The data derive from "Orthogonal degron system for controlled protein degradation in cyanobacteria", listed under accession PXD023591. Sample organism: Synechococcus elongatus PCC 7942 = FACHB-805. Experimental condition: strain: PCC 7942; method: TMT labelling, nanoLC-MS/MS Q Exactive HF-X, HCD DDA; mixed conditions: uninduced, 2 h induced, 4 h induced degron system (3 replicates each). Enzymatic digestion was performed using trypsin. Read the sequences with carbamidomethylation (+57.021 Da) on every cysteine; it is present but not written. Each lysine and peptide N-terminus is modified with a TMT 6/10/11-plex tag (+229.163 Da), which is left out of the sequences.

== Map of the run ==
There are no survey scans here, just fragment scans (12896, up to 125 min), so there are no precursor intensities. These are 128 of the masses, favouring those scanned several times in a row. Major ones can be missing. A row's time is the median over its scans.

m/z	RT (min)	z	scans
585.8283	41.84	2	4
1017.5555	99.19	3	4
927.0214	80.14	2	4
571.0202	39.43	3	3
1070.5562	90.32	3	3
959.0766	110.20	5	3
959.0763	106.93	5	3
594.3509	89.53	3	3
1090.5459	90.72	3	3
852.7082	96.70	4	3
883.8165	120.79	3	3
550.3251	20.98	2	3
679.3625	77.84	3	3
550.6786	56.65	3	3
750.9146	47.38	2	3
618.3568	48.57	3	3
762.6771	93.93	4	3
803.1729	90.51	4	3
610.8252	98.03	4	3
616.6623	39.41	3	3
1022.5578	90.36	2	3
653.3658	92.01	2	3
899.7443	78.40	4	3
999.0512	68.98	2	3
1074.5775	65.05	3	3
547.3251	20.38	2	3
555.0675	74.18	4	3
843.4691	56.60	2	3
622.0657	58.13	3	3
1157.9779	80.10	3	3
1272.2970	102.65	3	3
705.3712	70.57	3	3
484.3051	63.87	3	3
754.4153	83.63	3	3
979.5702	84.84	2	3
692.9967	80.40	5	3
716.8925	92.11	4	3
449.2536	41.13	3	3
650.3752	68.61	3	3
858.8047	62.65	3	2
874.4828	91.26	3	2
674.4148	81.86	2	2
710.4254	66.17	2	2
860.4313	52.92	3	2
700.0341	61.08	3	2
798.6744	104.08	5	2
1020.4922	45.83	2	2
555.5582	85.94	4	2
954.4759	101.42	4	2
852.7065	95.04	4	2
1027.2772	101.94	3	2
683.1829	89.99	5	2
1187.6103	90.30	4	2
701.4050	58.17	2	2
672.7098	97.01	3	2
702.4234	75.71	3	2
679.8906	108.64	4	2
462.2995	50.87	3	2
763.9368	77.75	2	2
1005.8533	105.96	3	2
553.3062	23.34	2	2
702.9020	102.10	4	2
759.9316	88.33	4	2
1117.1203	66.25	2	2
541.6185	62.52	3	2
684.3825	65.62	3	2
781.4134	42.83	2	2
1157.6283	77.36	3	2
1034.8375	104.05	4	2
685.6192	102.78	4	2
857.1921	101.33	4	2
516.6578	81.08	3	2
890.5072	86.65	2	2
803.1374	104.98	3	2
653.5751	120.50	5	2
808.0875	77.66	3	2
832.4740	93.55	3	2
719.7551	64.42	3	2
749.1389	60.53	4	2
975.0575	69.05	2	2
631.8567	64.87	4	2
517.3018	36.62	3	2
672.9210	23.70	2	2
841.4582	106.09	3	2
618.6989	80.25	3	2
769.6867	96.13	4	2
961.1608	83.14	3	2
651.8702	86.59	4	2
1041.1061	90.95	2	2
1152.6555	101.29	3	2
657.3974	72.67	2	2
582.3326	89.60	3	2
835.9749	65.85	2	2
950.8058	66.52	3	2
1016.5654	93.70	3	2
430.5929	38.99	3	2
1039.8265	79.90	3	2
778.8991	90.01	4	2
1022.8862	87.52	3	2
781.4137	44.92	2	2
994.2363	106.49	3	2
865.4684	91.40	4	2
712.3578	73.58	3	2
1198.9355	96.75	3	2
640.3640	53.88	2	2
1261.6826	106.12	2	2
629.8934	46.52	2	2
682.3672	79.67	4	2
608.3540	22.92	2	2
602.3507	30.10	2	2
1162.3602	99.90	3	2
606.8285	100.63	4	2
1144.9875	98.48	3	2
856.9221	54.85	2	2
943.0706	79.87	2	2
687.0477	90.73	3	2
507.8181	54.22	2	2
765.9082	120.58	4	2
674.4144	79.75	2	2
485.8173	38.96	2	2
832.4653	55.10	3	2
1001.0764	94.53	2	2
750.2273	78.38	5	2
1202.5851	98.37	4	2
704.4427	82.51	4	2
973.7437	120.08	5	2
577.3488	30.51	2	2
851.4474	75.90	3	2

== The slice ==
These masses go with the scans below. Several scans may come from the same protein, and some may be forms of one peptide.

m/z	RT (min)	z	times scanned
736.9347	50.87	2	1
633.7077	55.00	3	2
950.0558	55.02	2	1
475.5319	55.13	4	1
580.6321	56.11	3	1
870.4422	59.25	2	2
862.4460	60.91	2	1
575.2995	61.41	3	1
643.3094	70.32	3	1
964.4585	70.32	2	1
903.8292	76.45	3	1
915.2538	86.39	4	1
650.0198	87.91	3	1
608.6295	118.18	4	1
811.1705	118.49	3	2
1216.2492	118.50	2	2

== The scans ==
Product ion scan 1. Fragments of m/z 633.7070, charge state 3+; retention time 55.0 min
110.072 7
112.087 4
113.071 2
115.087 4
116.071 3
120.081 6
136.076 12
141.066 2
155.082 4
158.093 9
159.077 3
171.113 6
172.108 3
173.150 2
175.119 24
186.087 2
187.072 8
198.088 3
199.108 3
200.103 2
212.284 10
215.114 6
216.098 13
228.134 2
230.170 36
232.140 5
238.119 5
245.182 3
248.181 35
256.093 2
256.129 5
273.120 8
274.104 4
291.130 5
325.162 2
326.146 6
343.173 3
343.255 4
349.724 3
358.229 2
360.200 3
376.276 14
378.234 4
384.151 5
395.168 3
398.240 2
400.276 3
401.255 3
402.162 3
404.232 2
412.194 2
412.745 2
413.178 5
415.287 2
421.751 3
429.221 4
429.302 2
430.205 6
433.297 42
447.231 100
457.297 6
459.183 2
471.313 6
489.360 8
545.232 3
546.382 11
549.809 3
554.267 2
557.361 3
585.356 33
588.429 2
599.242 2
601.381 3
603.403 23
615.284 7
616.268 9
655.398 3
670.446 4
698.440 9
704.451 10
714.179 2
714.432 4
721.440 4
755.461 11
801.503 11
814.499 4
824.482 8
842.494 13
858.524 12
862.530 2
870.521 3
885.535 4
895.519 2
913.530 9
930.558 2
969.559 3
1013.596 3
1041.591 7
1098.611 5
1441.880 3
Fragment assignments:
mz,ion
198.088,int. GSA-H2O
216.098,int. GSA
228.134,int. GLG
230.170,tag ion
238.119,int. GPT-H2O
256.129,int. GPT
343.255,b1
376.276,y1
400.276,b2
401.255,y6²⁺
415.287,y2-H2O
433.297,y2
471.313,b3
546.382,y3
557.361,a4
585.356,b4
603.403,y4
670.446,a5
698.440,b5
704.451,y5
755.461,b6
801.503,y6
814.499,a7
824.482,b7-H2O
842.494,b7
858.524,y7
885.535,a8
895.519,b8-H2O
913.530,b8
969.559,y8-NH3
1013.596,a9
1041.591,b9
1098.611,b10
Hits:
1. LGANIGSAQGPTGLGK, very high, 99%
Source protein: Photosystem II CP43 reaction center protein (psbC, P11004)

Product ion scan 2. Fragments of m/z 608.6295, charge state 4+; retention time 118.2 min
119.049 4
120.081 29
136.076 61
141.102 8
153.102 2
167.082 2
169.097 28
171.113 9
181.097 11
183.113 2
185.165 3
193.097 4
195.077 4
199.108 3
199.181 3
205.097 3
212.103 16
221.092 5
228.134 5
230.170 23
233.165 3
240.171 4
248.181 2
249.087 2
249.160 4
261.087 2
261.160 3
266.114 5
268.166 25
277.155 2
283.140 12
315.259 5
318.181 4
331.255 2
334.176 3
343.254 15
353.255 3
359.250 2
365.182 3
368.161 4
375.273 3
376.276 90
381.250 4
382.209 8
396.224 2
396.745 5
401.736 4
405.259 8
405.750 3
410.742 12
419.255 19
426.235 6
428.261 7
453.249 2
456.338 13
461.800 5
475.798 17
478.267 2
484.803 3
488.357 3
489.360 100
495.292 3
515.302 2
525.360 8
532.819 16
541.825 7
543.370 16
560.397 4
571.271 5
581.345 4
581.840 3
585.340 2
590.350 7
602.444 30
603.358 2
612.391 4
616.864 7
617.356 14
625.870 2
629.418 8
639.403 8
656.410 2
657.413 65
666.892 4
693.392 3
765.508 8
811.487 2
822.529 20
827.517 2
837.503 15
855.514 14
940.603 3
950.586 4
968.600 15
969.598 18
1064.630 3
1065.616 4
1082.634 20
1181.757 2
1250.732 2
Fragment assignments:
mz,ion
120.081,imm. F
136.076,imm. Y
141.102,int. PA-CO
169.097,int. PA
171.113,int. AV
181.097,int. PT-H2O
193.097,int. GY-CO
199.108,int. PT
205.097,int. FG
212.103,int. NP
221.092,int. GY
228.134,int. LN
230.170,tag ion
233.165,int. IF-CO
249.160,int. YL-CO
261.160,int. IF
268.166,int. PAV
277.155,int. YL
283.140,int. NPA
315.259,a1
318.181,int. IFG
334.176,int. GYL
343.254,b1
359.250,y1-NH3
368.161,int. FGY
376.276,y1
381.250,int. PAVI
382.209,int. NPAV
396.224,int. LNPA
426.235,int. NPTL
456.338,b2
489.360,y2
525.360,b3-H2O
543.370,b3
585.340,int. PAVIFG
602.444,y3
629.418,a4
639.403,b4-H2O
657.413,b4
765.508,y4
822.529,y5
827.517,a6
837.503,b6-H2O
855.514,b6
940.603,a7
950.586,b7-H2O
968.600,b7
969.598,y6
1064.630,b8-H2O
1065.616,b8-NH3
1082.634,b8
1181.757,y8
1250.732,b10
Hits:
1. IISNPTLNPAVIFGYLLK, high, 90%
Source protein: Photosystem II CP43 reaction center protein (psbC, P11004)

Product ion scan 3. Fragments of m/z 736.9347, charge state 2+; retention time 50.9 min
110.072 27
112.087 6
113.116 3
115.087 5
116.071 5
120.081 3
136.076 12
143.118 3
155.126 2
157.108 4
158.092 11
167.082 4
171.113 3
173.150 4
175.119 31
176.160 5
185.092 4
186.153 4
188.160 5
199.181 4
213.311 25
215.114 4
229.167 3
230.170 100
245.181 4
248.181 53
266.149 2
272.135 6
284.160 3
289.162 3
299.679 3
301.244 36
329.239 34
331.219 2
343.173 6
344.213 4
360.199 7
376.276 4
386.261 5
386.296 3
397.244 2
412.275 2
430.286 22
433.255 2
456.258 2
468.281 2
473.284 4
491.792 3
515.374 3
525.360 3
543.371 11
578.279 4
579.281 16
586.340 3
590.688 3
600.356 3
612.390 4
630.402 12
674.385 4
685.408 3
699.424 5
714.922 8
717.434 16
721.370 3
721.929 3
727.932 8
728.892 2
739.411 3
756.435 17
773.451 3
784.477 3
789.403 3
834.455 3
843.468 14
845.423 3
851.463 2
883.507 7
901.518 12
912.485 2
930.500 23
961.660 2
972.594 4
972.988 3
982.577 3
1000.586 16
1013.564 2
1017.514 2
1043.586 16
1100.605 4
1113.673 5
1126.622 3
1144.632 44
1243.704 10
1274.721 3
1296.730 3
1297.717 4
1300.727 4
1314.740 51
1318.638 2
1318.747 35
Fragment assignments:
mz,ion
112.087,imm. R-NH3
157.108,y1-H2O
158.092,y1-NH3
167.082,int. SP-H2O
175.119,y1
185.092,int. SP
215.114,y2-NH3
230.170,tag ion
266.149,int. PSV-H2O
272.135,y3-NH3
284.160,int. PSV
289.162,y3
301.244,a1
329.239,b1
343.173,y4-NH3
360.199,y4
397.244,int. PSVI
412.275,b2-H2O
430.286,b2
456.258,y5-NH3
468.281,int. PSVIA
473.284,y5
515.374,a3
525.360,b3-H2O
543.371,b3
612.390,b4-H2O
630.402,b4
699.424,b5-H2O
717.434,b5
727.932,parent-H2O²⁺
739.411,y8-NH3
756.435,y8
843.468,y9
883.507,b7-H2O
901.518,b7
912.485,y10-H2O
930.500,y10
972.594,a8
982.577,b8-H2O
1000.586,b8
1043.586,y11
1113.673,b9
1126.622,y12-H2O
1144.632,y12
Hits:
1. VTLSSPSVIAGGR, very high, 99%
Source protein: Photosystem II CP43 reaction center protein (psbC, P11004)

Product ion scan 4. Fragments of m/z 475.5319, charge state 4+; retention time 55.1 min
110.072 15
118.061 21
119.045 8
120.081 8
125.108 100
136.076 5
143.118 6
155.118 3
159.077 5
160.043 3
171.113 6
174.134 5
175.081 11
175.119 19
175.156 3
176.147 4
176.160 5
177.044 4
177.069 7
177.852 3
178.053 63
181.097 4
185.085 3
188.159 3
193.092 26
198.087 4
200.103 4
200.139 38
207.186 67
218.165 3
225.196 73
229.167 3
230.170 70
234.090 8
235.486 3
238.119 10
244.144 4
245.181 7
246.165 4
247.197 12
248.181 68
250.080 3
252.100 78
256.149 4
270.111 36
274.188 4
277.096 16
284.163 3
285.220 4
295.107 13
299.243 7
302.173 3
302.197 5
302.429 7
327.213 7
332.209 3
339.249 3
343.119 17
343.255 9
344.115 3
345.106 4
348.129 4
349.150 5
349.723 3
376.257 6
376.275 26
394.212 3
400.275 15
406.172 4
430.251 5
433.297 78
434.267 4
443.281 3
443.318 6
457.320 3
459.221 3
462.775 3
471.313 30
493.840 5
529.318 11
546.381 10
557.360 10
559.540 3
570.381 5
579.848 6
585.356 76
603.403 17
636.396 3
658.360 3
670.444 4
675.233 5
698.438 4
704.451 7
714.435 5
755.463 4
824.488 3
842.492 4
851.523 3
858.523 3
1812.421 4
The same neutral mass as scan 1, at another charge and at about the same time. The peaks in common include that scan's b6, b7, y1, y2, y3, y4, y5 and y7.
Fragment assignments:
mz,ion
230.170,tag ion
343.255,b1
376.275,y1
400.275,b2
433.297,y2
443.318,a3
471.313,b3
529.318,y9²⁺
546.381,y3
557.360,a4
585.356,b4
603.403,y4
670.444,a5
698.438,b5
704.451,y5
755.463,b6
824.488,b7-H2O
842.492,b7
858.523,y7
Hits:
1. LGANIGSAQGPTGLGK, very high, 99%
Source protein: Photosystem II CP43 reaction center protein (psbC, P11004)

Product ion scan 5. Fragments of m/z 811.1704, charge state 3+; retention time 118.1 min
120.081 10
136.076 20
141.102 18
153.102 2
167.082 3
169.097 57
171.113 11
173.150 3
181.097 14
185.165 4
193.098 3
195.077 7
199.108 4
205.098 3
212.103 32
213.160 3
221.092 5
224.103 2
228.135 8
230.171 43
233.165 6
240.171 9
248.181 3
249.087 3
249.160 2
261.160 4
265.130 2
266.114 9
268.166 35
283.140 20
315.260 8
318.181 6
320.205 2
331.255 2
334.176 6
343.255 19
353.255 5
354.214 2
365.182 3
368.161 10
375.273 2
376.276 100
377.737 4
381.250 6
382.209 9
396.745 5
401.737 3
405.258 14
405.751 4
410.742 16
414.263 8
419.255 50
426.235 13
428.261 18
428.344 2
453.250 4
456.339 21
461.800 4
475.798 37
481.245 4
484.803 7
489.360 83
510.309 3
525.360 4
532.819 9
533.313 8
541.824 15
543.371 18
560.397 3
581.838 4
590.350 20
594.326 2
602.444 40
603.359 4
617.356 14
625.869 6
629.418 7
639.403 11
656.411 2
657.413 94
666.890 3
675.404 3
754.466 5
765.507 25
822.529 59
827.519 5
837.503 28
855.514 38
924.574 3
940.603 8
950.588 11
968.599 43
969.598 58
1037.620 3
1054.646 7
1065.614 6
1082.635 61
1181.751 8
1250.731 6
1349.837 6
The same neutral mass as scan 2, at another charge and at about the same time. Shared peaks include scan 2's b10, y1, y2, y3, y4, y5, y6 and y8.
Fragment assignments:
mz,ion
120.081,imm. F
136.076,imm. Y
141.102,int. PA-CO
169.097,int. PA
171.113,int. AV
181.097,int. PT-H2O
185.165,int. VI-CO
193.098,int. GY-CO
199.108,int. PT
205.098,int. FG
212.103,int. NP
213.160,int. VI
221.092,int. GY
228.135,int. LN
230.171,tag ion
233.165,int. IF-CO
261.160,int. IF
268.166,int. PAV
283.140,int. NPA
315.260,a1
318.181,int. IFG
334.176,int. GYL
343.255,b1
368.161,int. FGY
376.276,y1
381.250,int. PAVI
382.209,int. NPAV
426.235,int. NPTL
428.344,a2
456.339,b2
481.245,int. IFGY
489.360,y2
525.360,b3-H2O
543.371,b3
594.326,int. PTLNPA
602.444,y3
629.418,a4
639.403,b4-H2O
657.413,b4
754.466,b5
765.507,y4
822.529,y5
827.519,a6
837.503,b6-H2O
855.514,b6
940.603,a7
950.588,b7-H2O
968.599,b7
969.598,y6
1054.646,a8
1065.614,b8-NH3
1082.635,b8
1181.751,y8
1250.731,b10
1349.837,y10
Hits:
1. IISNPTLNPAVIFGYLLK, high, 90%
Source protein: Photosystem II CP43 reaction center protein (psbC, P11004)

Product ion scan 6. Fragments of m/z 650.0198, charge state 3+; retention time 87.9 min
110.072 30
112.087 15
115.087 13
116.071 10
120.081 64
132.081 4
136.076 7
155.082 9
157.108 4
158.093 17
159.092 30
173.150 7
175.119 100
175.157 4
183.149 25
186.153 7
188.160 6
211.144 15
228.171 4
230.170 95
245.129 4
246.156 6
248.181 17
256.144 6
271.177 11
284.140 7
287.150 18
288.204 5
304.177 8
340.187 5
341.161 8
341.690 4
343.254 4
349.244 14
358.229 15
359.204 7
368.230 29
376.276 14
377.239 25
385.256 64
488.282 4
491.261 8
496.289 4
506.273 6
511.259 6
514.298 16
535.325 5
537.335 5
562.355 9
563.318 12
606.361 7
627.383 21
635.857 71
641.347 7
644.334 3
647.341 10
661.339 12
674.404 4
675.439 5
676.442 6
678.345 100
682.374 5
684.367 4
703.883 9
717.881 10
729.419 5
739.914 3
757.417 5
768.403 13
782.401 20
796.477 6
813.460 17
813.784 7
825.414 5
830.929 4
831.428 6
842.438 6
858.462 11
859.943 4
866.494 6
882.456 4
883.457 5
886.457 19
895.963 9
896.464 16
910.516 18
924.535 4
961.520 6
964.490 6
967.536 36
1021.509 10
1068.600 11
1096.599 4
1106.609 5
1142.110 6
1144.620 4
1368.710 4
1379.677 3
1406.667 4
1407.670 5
Fragment assignments:
mz,ion
112.087,imm. R-NH3
120.081,imm. F
155.082,int. GP
157.108,y1-H2O
158.093,y1-NH3
159.092,imm. W
175.119,y1
183.149,int. PL-CO
211.144,int. PL
230.170,tag ion
256.144,int. PW-CO
271.177,y2-NH3
284.140,int. PW
288.204,y2
304.177,int. FR
340.187,int. LEP
341.161,int. GPW
349.244,a1
368.230,y3-NH3
377.239,b1
385.256,y3
491.261,b5²⁺
496.289,y4-H2O
511.259,b6-NH3²⁺
514.298,y4
535.325,a2
563.318,b2
627.383,y5
635.857,y10²⁺
661.339,b8²⁺
678.345,b3
684.367,y11-H2O²⁺
717.881,b9²⁺
782.401,b10²⁺
813.460,y6
825.414,b4
830.929,b11²⁺
831.428,b11²⁺ iso1
910.516,y7
964.490,b5-NH3
967.536,y8
1021.509,b6-NH3
1106.609,y9-NH3
1368.710,y11-NH3
Hits:
1. FWDFRGPWLEPLR, very high, 99%
Source protein: Photosystem II CP43 reaction center protein (psbC, P11004)

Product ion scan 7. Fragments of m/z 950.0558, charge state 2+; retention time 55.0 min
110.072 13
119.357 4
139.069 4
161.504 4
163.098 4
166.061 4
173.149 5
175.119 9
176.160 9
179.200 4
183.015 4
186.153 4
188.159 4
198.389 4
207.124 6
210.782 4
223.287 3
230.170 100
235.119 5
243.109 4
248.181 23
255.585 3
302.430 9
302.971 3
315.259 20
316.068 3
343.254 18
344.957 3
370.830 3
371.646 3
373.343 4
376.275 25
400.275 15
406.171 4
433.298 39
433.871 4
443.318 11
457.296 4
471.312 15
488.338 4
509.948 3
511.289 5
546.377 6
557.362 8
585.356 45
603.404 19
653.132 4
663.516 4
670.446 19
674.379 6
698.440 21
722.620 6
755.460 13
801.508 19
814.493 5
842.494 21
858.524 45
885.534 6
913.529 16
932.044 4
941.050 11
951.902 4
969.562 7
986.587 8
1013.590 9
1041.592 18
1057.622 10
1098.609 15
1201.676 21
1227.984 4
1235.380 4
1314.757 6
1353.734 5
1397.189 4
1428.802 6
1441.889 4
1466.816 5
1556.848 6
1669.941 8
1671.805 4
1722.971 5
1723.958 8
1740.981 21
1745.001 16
Same neutral mass as scan 4, at another charge and at about the same time. Recurring here: that scan's b5, b6, b7, y1, y2, y3, y4 and y7.
Fragment assignments:
mz,ion
230.170,tag ion
243.109,int. GAN
315.259,a1
343.254,b1
376.275,y1
400.275,b2
433.298,y2
443.318,a3
471.312,b3
546.377,y3
557.362,a4
585.356,b4
603.404,y4
670.446,a5
698.440,b5
755.460,b6
801.508,y6
842.494,b7
858.524,y7
885.534,a8
913.529,b8
941.050,parent-H2O²⁺
969.562,y8-NH3
986.587,y8
1013.590,a9
1041.592,b9
1057.622,y9
1098.609,b10
1201.676,y11
1314.757,y12
1353.734,b13
1428.802,y13
1466.816,b14
1556.848,y15
Hits:
1. LGANIGSAQGPTGLGK, very high, 99%
Source protein: Photosystem II CP43 reaction center protein (psbC, P11004)

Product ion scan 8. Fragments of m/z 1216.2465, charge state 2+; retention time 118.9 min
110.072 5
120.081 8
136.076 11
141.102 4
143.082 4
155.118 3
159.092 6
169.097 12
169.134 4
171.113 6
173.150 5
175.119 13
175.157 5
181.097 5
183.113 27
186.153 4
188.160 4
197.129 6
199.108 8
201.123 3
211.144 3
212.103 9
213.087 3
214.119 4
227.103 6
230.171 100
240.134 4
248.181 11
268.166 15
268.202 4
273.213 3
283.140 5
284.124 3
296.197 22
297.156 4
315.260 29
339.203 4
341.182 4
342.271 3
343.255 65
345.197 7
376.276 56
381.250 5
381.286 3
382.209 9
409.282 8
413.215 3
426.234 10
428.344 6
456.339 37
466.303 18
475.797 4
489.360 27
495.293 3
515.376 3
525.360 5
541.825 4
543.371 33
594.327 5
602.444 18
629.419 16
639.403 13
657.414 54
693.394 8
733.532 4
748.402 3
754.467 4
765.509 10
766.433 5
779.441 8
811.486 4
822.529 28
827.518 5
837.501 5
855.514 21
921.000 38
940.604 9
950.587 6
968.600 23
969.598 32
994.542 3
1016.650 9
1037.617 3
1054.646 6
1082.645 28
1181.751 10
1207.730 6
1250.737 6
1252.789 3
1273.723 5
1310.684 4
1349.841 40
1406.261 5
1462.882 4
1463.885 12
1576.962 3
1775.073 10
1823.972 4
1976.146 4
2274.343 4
Same neutral mass as scan 2, in a different charge state. Recurring here: scan 2's b10, y1, y2, y3, y4, y5, y6 and y8.
Fragment assignments:
mz,ion
120.081,imm. F
136.076,imm. Y
141.102,int. PA-CO
169.097,int. PA
171.113,int. AV
181.097,int. PT-H2O
183.113,int. IS-H2O
199.108,int. PT
201.123,int. IS
212.103,int. NP
230.171,tag ion
268.166,int. PAV
283.140,int. NPA
315.260,a1
343.255,b1
376.276,y1
381.250,int. PAVI
382.209,int. NPAV
426.234,int. NPTL
428.344,a2
456.339,b2
489.360,y2
515.376,a3
525.360,b3-H2O
543.371,b3
594.327,int. PTLNPA
602.444,y3
629.419,a4
639.403,b4-H2O
657.414,b4
754.467,b5
765.509,y4
822.529,y5
827.518,a6
837.501,b6-H2O
855.514,b6
940.604,a7
950.587,b7-H2O
968.600,b7
969.598,y6
1054.646,a8
1082.645,b8
1181.751,y8
1207.730,parent-NH3²⁺
1250.737,b10
1252.789,y9
1349.841,y10
1462.882,b12
1463.885,y11
1576.962,y12
1775.073,y14
1976.146,y16
Hits:
1. IISNPTLNPAVIFGYLLK, very high, 99%
Source protein: Photosystem II CP43 reaction center protein (psbC, P11004)

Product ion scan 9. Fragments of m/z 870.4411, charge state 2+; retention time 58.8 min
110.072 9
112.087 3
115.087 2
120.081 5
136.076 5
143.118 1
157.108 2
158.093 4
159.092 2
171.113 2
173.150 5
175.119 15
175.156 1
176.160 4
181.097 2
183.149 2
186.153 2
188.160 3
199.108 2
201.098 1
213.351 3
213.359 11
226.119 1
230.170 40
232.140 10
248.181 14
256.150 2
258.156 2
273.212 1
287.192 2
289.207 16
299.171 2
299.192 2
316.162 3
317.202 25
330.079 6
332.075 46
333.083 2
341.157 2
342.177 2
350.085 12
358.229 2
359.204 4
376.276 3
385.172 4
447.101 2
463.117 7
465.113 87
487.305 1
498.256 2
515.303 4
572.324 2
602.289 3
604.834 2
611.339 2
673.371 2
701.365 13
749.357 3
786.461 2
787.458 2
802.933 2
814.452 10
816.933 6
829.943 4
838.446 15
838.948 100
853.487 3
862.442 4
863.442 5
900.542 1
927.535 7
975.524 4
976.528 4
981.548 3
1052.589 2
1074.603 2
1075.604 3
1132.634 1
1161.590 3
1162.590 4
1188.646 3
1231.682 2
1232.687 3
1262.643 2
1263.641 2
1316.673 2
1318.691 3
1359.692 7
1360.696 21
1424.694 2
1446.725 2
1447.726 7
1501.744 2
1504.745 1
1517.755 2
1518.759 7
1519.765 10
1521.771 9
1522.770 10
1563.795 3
Fragment assignments:
mz,ion
112.087,imm. R-NH3
120.081,imm. F
157.108,y1-H2O
158.093,y1-NH3
175.119,y1
230.170,tag ion
258.156,y2-CH4SO
289.207,a1
317.202,b1
359.204,y3-CH4SO
487.305,a3
515.303,b3
572.324,b4
602.289,y6-CH4SO
673.371,a5
701.365,b5
749.357,y7-CH4SO
786.461,a6
814.452,b6
838.446,parent-CH4SO²⁺
862.442,y8-CH4SO
927.535,b7
975.524,y9-CH4SO
976.528,y9-CH4SO iso1
1074.603,b8
1075.604,b8 iso1
1161.590,y11-CH4SO
1188.646,b10
1262.643,y12-CH4SO
1263.641,y12-CH4SO iso1
1359.692,y13-CH4SO
Hits:
1. SPTGEIIFGGETM[+15.9949]R, very high, 99%
Source protein: Photosystem II CP43 reaction center protein (psbC, P11004)

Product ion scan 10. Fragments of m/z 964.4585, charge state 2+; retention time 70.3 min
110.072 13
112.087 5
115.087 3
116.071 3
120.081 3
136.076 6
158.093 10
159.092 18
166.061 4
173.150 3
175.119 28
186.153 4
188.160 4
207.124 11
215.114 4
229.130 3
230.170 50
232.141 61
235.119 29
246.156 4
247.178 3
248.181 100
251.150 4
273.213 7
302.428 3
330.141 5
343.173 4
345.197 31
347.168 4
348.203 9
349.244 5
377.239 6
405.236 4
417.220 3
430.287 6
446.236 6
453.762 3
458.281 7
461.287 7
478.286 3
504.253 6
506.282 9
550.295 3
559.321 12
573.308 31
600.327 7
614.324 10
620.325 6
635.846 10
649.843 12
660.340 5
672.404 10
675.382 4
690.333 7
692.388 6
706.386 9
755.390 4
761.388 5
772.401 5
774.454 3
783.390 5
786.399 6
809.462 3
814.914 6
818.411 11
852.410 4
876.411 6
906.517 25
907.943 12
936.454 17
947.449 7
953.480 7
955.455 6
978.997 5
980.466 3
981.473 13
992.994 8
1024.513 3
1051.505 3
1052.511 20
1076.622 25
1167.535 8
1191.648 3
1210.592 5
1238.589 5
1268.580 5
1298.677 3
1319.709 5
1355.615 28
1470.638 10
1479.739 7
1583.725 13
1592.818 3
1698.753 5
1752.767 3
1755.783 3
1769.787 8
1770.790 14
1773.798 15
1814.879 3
Fragment assignments:
mz,ion
112.087,imm. R-NH3
136.076,imm. Y
158.093,y1-NH3
159.092,imm. W
175.119,y1
229.130,y2-NH3
230.170,tag ion
246.156,y2
330.141,int. SGNA
343.173,y3-NH3
345.197,b1
417.220,y4
430.287,a2
458.281,b2
504.253,y5
573.308,b3
660.340,b4
690.333,y6
761.388,b5
818.411,b6
876.411,y7
947.449,y8
953.480,a7
955.455,parent-H2O²⁺
981.473,b7
1024.513,a8
1052.511,b8
1167.535,y10
1210.592,a9
1238.589,b9
1268.580,y11
1355.615,y12
1470.638,y13
1583.725,y14
Hits:
1. DIDSTGYAWWSGNAR, very high, 99%
Source protein: Photosystem II CP43 reaction center protein (psbC, P11004)

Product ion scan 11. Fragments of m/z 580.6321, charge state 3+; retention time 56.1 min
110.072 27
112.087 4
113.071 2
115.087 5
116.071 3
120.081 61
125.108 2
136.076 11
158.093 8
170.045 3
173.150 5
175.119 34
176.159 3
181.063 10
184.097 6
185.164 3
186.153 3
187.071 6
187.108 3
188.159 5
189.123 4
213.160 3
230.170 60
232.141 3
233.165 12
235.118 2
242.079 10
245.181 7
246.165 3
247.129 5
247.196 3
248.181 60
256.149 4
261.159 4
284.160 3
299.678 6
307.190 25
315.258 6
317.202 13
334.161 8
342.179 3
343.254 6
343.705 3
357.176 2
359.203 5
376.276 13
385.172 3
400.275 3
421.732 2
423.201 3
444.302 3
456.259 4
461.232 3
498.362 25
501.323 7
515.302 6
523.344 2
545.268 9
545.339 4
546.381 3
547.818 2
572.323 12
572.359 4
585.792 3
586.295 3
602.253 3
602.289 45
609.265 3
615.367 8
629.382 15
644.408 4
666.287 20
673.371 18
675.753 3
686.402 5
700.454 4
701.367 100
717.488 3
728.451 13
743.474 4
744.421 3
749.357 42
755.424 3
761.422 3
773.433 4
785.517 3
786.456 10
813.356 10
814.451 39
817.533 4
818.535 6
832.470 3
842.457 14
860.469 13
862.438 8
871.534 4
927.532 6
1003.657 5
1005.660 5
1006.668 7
The same neutral mass as scan 9, in a different charge state, but 3 min earlier. Recurring here: scan 9's b1, b3, b4, b5, b6, b7 and y1.
Fragment assignments:
mz,ion
112.087,imm. R-NH3
120.081,imm. F
158.093,y1-NH3
175.119,y1
230.170,tag ion
317.202,b1
359.203,y3-CH4SO
385.172,int. PTGE
423.201,y3
515.302,b3
545.268,y5-CH4SO
572.323,b4
602.289,y6-CH4SO
609.265,y5
666.287,y6
673.371,a5
701.367,b5
749.357,y7-CH4SO
786.456,a6
813.356,y7
814.451,b6
862.438,y8-CH4SO
927.532,b7
Hits:
1. SPTGEIIFGGETM[+15.9949]R, very high, 99%
Source protein: Photosystem II CP43 reaction center protein (psbC, P11004)

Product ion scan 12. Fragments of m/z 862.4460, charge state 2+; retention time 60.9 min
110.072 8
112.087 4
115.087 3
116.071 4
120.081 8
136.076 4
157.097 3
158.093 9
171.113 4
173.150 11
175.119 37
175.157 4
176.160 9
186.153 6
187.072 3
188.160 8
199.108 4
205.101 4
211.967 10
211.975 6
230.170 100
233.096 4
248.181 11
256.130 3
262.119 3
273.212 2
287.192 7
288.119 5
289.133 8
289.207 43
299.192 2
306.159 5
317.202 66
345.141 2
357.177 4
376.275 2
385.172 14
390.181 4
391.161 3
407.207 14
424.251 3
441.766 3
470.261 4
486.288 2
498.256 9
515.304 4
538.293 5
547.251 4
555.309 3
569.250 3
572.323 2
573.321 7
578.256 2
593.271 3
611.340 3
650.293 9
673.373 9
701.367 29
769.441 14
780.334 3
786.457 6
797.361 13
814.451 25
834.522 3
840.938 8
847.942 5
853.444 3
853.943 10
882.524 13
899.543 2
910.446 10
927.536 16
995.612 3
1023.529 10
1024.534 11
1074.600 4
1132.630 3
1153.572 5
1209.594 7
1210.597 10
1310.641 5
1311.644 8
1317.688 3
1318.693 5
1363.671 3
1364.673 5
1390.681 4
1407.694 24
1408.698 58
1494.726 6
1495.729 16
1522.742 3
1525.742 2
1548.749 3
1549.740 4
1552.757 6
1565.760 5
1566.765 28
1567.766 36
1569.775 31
Against scan 9, this peptide measures about 15.99 Da lighter. Recurring here: that scan's b1, b3, b4, b5, b6, b7, b8 and y1.
Fragment assignments:
mz,ion
112.087,imm. R-NH3
120.081,imm. F
158.093,y1-NH3
175.119,y1
230.170,tag ion
256.130,int. PTG
262.119,int. FGG
288.119,int. TGE
289.133,y2-NH3
289.207,a1
306.159,y2
317.202,b1
345.141,int. GGET
385.172,int. PTGE
390.181,y3-NH3
391.161,int. FGGE
407.207,y3
498.256,int. PTGEI
515.304,b3
572.323,b4
593.271,y5
611.340,int. PTGEII
650.293,y6
673.373,a5
701.367,b5
780.334,y7-NH3
786.457,a6
797.361,y7
814.451,b6
853.444,parent-H2O²⁺
899.543,a7
910.446,y8
927.536,b7
1023.529,y9
1024.534,y9 iso1
1074.600,b8
1209.594,y11
1210.597,y11 iso1
1310.641,y12
1311.644,y12 iso1
1317.688,b11
1407.694,y13
Hits:
1. SPTGEIIFGGETMR, very high, 99%
Source protein: Photosystem II CP43 reaction center protein (psbC, P11004)

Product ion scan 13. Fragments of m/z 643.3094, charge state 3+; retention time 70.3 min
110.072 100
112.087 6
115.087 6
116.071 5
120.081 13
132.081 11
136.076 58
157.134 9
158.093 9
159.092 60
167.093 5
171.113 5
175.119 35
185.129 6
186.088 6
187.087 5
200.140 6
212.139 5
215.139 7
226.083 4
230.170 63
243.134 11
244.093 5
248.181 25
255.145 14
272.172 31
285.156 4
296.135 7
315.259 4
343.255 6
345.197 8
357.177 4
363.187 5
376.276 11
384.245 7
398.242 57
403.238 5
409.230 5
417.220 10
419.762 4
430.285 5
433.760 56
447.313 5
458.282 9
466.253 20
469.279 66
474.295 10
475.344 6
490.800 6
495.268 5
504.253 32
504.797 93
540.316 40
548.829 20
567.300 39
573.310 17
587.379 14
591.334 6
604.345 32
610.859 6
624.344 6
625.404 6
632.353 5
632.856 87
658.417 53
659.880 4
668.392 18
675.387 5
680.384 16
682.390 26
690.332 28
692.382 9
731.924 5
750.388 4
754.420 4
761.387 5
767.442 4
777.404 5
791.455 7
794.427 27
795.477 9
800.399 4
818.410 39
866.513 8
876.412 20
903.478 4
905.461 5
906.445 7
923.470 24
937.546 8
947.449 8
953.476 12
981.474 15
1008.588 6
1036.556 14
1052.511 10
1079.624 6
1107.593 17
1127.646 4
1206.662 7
The same neutral mass as scan 10, at another charge and at about the same time. The peaks in common include that scan's b7, b8, y1, y4, y5, y6, y7 and y8.
Fragment assignments:
mz,ion
112.087,imm. R-NH3
136.076,imm. Y
158.093,y1-NH3
159.092,imm. W
175.119,y1
230.170,tag ion
345.197,b1
417.220,y4
430.285,a2
458.282,b2
504.253,y5
573.310,b3
690.332,y6
761.387,b5
800.399,b6-H2O
818.410,b6
876.412,y7
947.449,y8
953.476,a7
981.474,b7
1052.511,b8
Hits:
1. DIDSTGYAWWSGNAR, very high, 99%
Source protein: Photosystem II CP43 reaction center protein (psbC, P11004)
Apparently also in the isolation window: LMLAHAAAAQGVVAIENITGHPR (4+), giving y2 272.172, y3 409.230, y4 466.253, b2 474.295, y5 567.300, b3 587.379, b4 658.417, y6 680.384, y7 794.427, b5 795.477, b6 866.513, y8 923.470, b7 937.546, b8 1008.588, y9 1036.556, b9 1079.624, y10 1107.593, y11 1206.662

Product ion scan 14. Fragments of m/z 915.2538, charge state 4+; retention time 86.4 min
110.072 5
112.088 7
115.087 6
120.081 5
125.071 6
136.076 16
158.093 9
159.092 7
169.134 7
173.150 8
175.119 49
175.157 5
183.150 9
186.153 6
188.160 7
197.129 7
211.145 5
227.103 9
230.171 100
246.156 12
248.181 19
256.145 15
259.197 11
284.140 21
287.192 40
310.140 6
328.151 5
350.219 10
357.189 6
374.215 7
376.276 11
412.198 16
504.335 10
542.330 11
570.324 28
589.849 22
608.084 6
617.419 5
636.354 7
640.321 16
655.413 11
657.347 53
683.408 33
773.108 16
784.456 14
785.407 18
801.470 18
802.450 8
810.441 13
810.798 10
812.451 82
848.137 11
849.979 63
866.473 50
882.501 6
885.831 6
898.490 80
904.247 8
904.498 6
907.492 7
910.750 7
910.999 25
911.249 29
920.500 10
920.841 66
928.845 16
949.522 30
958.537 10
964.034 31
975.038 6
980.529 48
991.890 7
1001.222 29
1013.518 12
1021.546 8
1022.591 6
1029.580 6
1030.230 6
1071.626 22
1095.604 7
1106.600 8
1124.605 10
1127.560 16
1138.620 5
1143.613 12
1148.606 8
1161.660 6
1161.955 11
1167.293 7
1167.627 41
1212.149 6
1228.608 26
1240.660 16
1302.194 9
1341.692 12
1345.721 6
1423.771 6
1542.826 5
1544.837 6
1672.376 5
Fragment assignments:
mz,ion
112.088,imm. R-NH3
158.093,y1-NH3
159.092,imm. W
175.119,y1
183.150,int. PL-CO
211.145,int. PL
227.103,int. EP
230.171,tag ion
246.156,y2
256.145,int. PW-CO
259.197,a1
284.140,int. PW
287.192,b1
357.189,y3-NH3
374.215,y3
412.198,int. QPW
542.330,a3
570.324,b3
589.849,b8²⁺
640.321,y5-NH3
655.413,a4
657.347,y5
683.408,b4
773.108,b17³⁺
784.456,a5
785.407,y6
810.798,b18³⁺
812.451,b5
849.979,y12²⁺
866.473,b14²⁺
882.501,b20³⁺
898.490,y7
907.492,y13²⁺
910.750,parent-H2O⁴⁺
910.999,parent-NH3⁴⁺
911.249,parent-NH3⁴⁺ iso1
920.841,b21³⁺
949.522,y23³⁺
958.537,b22³⁺
964.034,y14²⁺
980.529,b16²⁺
1001.222,b23³⁺
1013.518,y8
1021.546,y15²⁺
1022.591,b7
1030.230,y25³⁺
1095.604,b25³⁺
1106.600,y17²⁺
1124.605,y27³⁺
1127.560,y9
1161.660,b8-NH3
1161.955,b27³⁺
1212.149,y19²⁺
1228.608,y10
1240.660,y20²⁺
1341.692,y11
1423.771,y23²⁺
1544.837,y25²⁺
Hits:
1. GPWLEPLRGPNGLDLDKLTNDIQPWQAR, very high, 99%
Source protein: Photosystem II CP43 reaction center protein (psbC, P11004)

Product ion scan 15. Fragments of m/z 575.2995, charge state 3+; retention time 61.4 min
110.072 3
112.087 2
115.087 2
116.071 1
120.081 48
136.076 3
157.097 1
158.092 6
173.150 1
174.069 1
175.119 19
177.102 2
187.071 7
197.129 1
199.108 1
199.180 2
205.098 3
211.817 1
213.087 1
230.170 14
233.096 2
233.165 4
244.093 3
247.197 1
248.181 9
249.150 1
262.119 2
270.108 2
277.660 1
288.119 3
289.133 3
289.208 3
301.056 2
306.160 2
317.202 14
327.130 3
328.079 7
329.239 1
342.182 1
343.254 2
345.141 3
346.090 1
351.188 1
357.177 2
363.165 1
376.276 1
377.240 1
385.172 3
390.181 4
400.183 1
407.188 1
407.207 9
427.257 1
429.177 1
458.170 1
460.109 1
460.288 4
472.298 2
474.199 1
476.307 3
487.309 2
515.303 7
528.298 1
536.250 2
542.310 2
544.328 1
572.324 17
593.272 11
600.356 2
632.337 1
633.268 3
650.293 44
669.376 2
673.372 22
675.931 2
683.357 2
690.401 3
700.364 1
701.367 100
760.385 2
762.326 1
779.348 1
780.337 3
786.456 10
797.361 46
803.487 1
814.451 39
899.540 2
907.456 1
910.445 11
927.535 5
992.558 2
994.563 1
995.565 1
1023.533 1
The same neutral mass as scan 12, at another charge and at about the same time. Shared peaks include scan 12's y1, y2, y3, y5, y6, y7, y8 and y9.
Fragment assignments:
mz,ion
112.087,imm. R-NH3
120.081,imm. F
158.092,y1-NH3
175.119,y1
177.102,int. FG-CO
187.071,int. GE
199.108,int. PT
205.098,int. FG
230.170,tag ion
233.096,int. TM
244.093,int. GGE
262.119,int. FGG
270.108,int. TGE-H2O
288.119,int. TGE
289.133,y2-NH3
289.208,a1
306.160,y2
317.202,b1
345.141,int. GGET
385.172,int. PTGE
390.181,y3-NH3
407.207,y3
487.309,a3
515.303,b3
536.250,y4
544.328,a4
572.324,b4
593.272,y5
633.268,y6-NH3
650.293,y6
673.372,a5
683.357,b5-H2O
701.367,b5
779.348,y7-H2O
780.337,y7-NH3
786.456,a6
797.361,y7
814.451,b6
899.540,a7
910.445,y8
927.535,b7
1023.533,y9
Hits:
1. SPTGEIIFGGETMR, very high, 99%
Source protein: Photosystem II CP43 reaction center protein (psbC, P11004)

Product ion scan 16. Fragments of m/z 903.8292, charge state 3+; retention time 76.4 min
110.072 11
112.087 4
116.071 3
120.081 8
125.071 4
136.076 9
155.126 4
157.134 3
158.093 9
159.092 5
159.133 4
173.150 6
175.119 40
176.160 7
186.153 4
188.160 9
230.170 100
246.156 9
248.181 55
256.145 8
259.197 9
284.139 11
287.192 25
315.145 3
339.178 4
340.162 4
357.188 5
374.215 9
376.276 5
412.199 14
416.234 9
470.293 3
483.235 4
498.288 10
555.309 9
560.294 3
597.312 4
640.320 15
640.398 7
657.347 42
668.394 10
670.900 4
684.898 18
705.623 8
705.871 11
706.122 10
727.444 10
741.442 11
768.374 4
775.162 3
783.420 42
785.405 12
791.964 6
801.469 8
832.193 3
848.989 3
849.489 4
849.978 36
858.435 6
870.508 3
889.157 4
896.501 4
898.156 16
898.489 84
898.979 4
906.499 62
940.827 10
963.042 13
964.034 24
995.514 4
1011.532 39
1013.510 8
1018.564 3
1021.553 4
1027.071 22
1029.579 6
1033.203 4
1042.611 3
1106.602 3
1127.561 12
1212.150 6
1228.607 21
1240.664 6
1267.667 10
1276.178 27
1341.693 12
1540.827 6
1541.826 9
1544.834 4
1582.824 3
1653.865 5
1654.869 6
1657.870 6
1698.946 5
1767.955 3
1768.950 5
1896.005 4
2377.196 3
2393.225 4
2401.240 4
Compared with scan 14, this peptide measures about 948.52 Da lighter. The peaks in common include that scan's y9, y10, y11, y12²⁺, y14²⁺, y15²⁺, y17²⁺ and y19²⁺.
Fragment assignments:
mz,ion
112.087,imm. R-NH3
158.093,y1-NH3
159.092,imm. W
175.119,y1
230.170,tag ion
246.156,y2
256.145,int. PW-CO
259.197,a1
284.139,int. PW
287.192,b1
315.145,int. WQ
357.188,y3-NH3
374.215,y3
412.199,int. QPW
470.293,a3
483.235,int. PWQA
498.288,b3
555.309,b4
560.294,y4
640.320,y5-NH3
640.398,a5
657.347,y5
668.394,b5
684.898,b9²⁺
741.442,b10²⁺
768.374,y6-NH3
783.420,b6
785.405,y6
791.964,b11²⁺
848.989,b12²⁺
849.489,b12²⁺ iso1
849.978,y12²⁺
896.501,b7
898.156,parent-NH3³⁺
898.489,y7
898.979,y13-NH3²⁺
906.499,b13²⁺
963.042,b14²⁺
964.034,y14²⁺
995.514,y8-H2O
1011.532,b8
1013.510,y8
1018.564,b15-NH3²⁺
1021.553,y15²⁺
1027.071,b15²⁺
1106.602,y17²⁺
1127.561,y9
1212.150,y19²⁺
1228.607,y10
1341.693,y11
1698.946,y12
Hits:
1. GPNGLDLDKLTNDIQPWQAR, very high, 99%
Source protein: Photosystem II CP43 reaction center protein (psbC, P11004)

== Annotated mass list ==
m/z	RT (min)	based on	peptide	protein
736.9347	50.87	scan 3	VTLSSPSVIAGGR	psbC
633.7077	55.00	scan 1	LGANIGSAQGPTGLGK	psbC
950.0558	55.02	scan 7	LGANIGSAQGPTGLGK	psbC
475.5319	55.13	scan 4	LGANIGSAQGPTGLGK	psbC
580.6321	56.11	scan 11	SPTGEIIFGGETM[+15.9949]R	psbC
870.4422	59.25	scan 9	SPTGEIIFGGETM[+15.9949]R	psbC
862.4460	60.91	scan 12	SPTGEIIFGGETMR	psbC
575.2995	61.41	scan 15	SPTGEIIFGGETMR	psbC
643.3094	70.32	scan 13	DIDSTGYAWWSGNAR	psbC
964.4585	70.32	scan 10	DIDSTGYAWWSGNAR	psbC
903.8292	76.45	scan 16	GPNGLDLDKLTNDIQPWQAR	psbC
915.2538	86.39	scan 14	GPWLEPLRGPNGLDLDKLTNDIQPWQAR	psbC
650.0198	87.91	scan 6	FWDFRGPWLEPLR	psbC
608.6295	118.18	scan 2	IISNPTLNPAVIFGYLLK	psbC
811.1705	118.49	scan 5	IISNPTLNPAVIFGYLLK	psbC
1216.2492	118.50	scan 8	IISNPTLNPAVIFGYLLK	psbC

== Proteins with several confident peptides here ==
- Scans 1, 2, 3, 4, 5, 6, 7, 8, 9, 10, 11, 12, 13, 14, 15 and 16: 8 peptides of Photosystem II CP43 reaction center protein (psbC, P11004). These scans cover residues 2-29, 186-203, 312-327 and 332-378 of its 461 residues.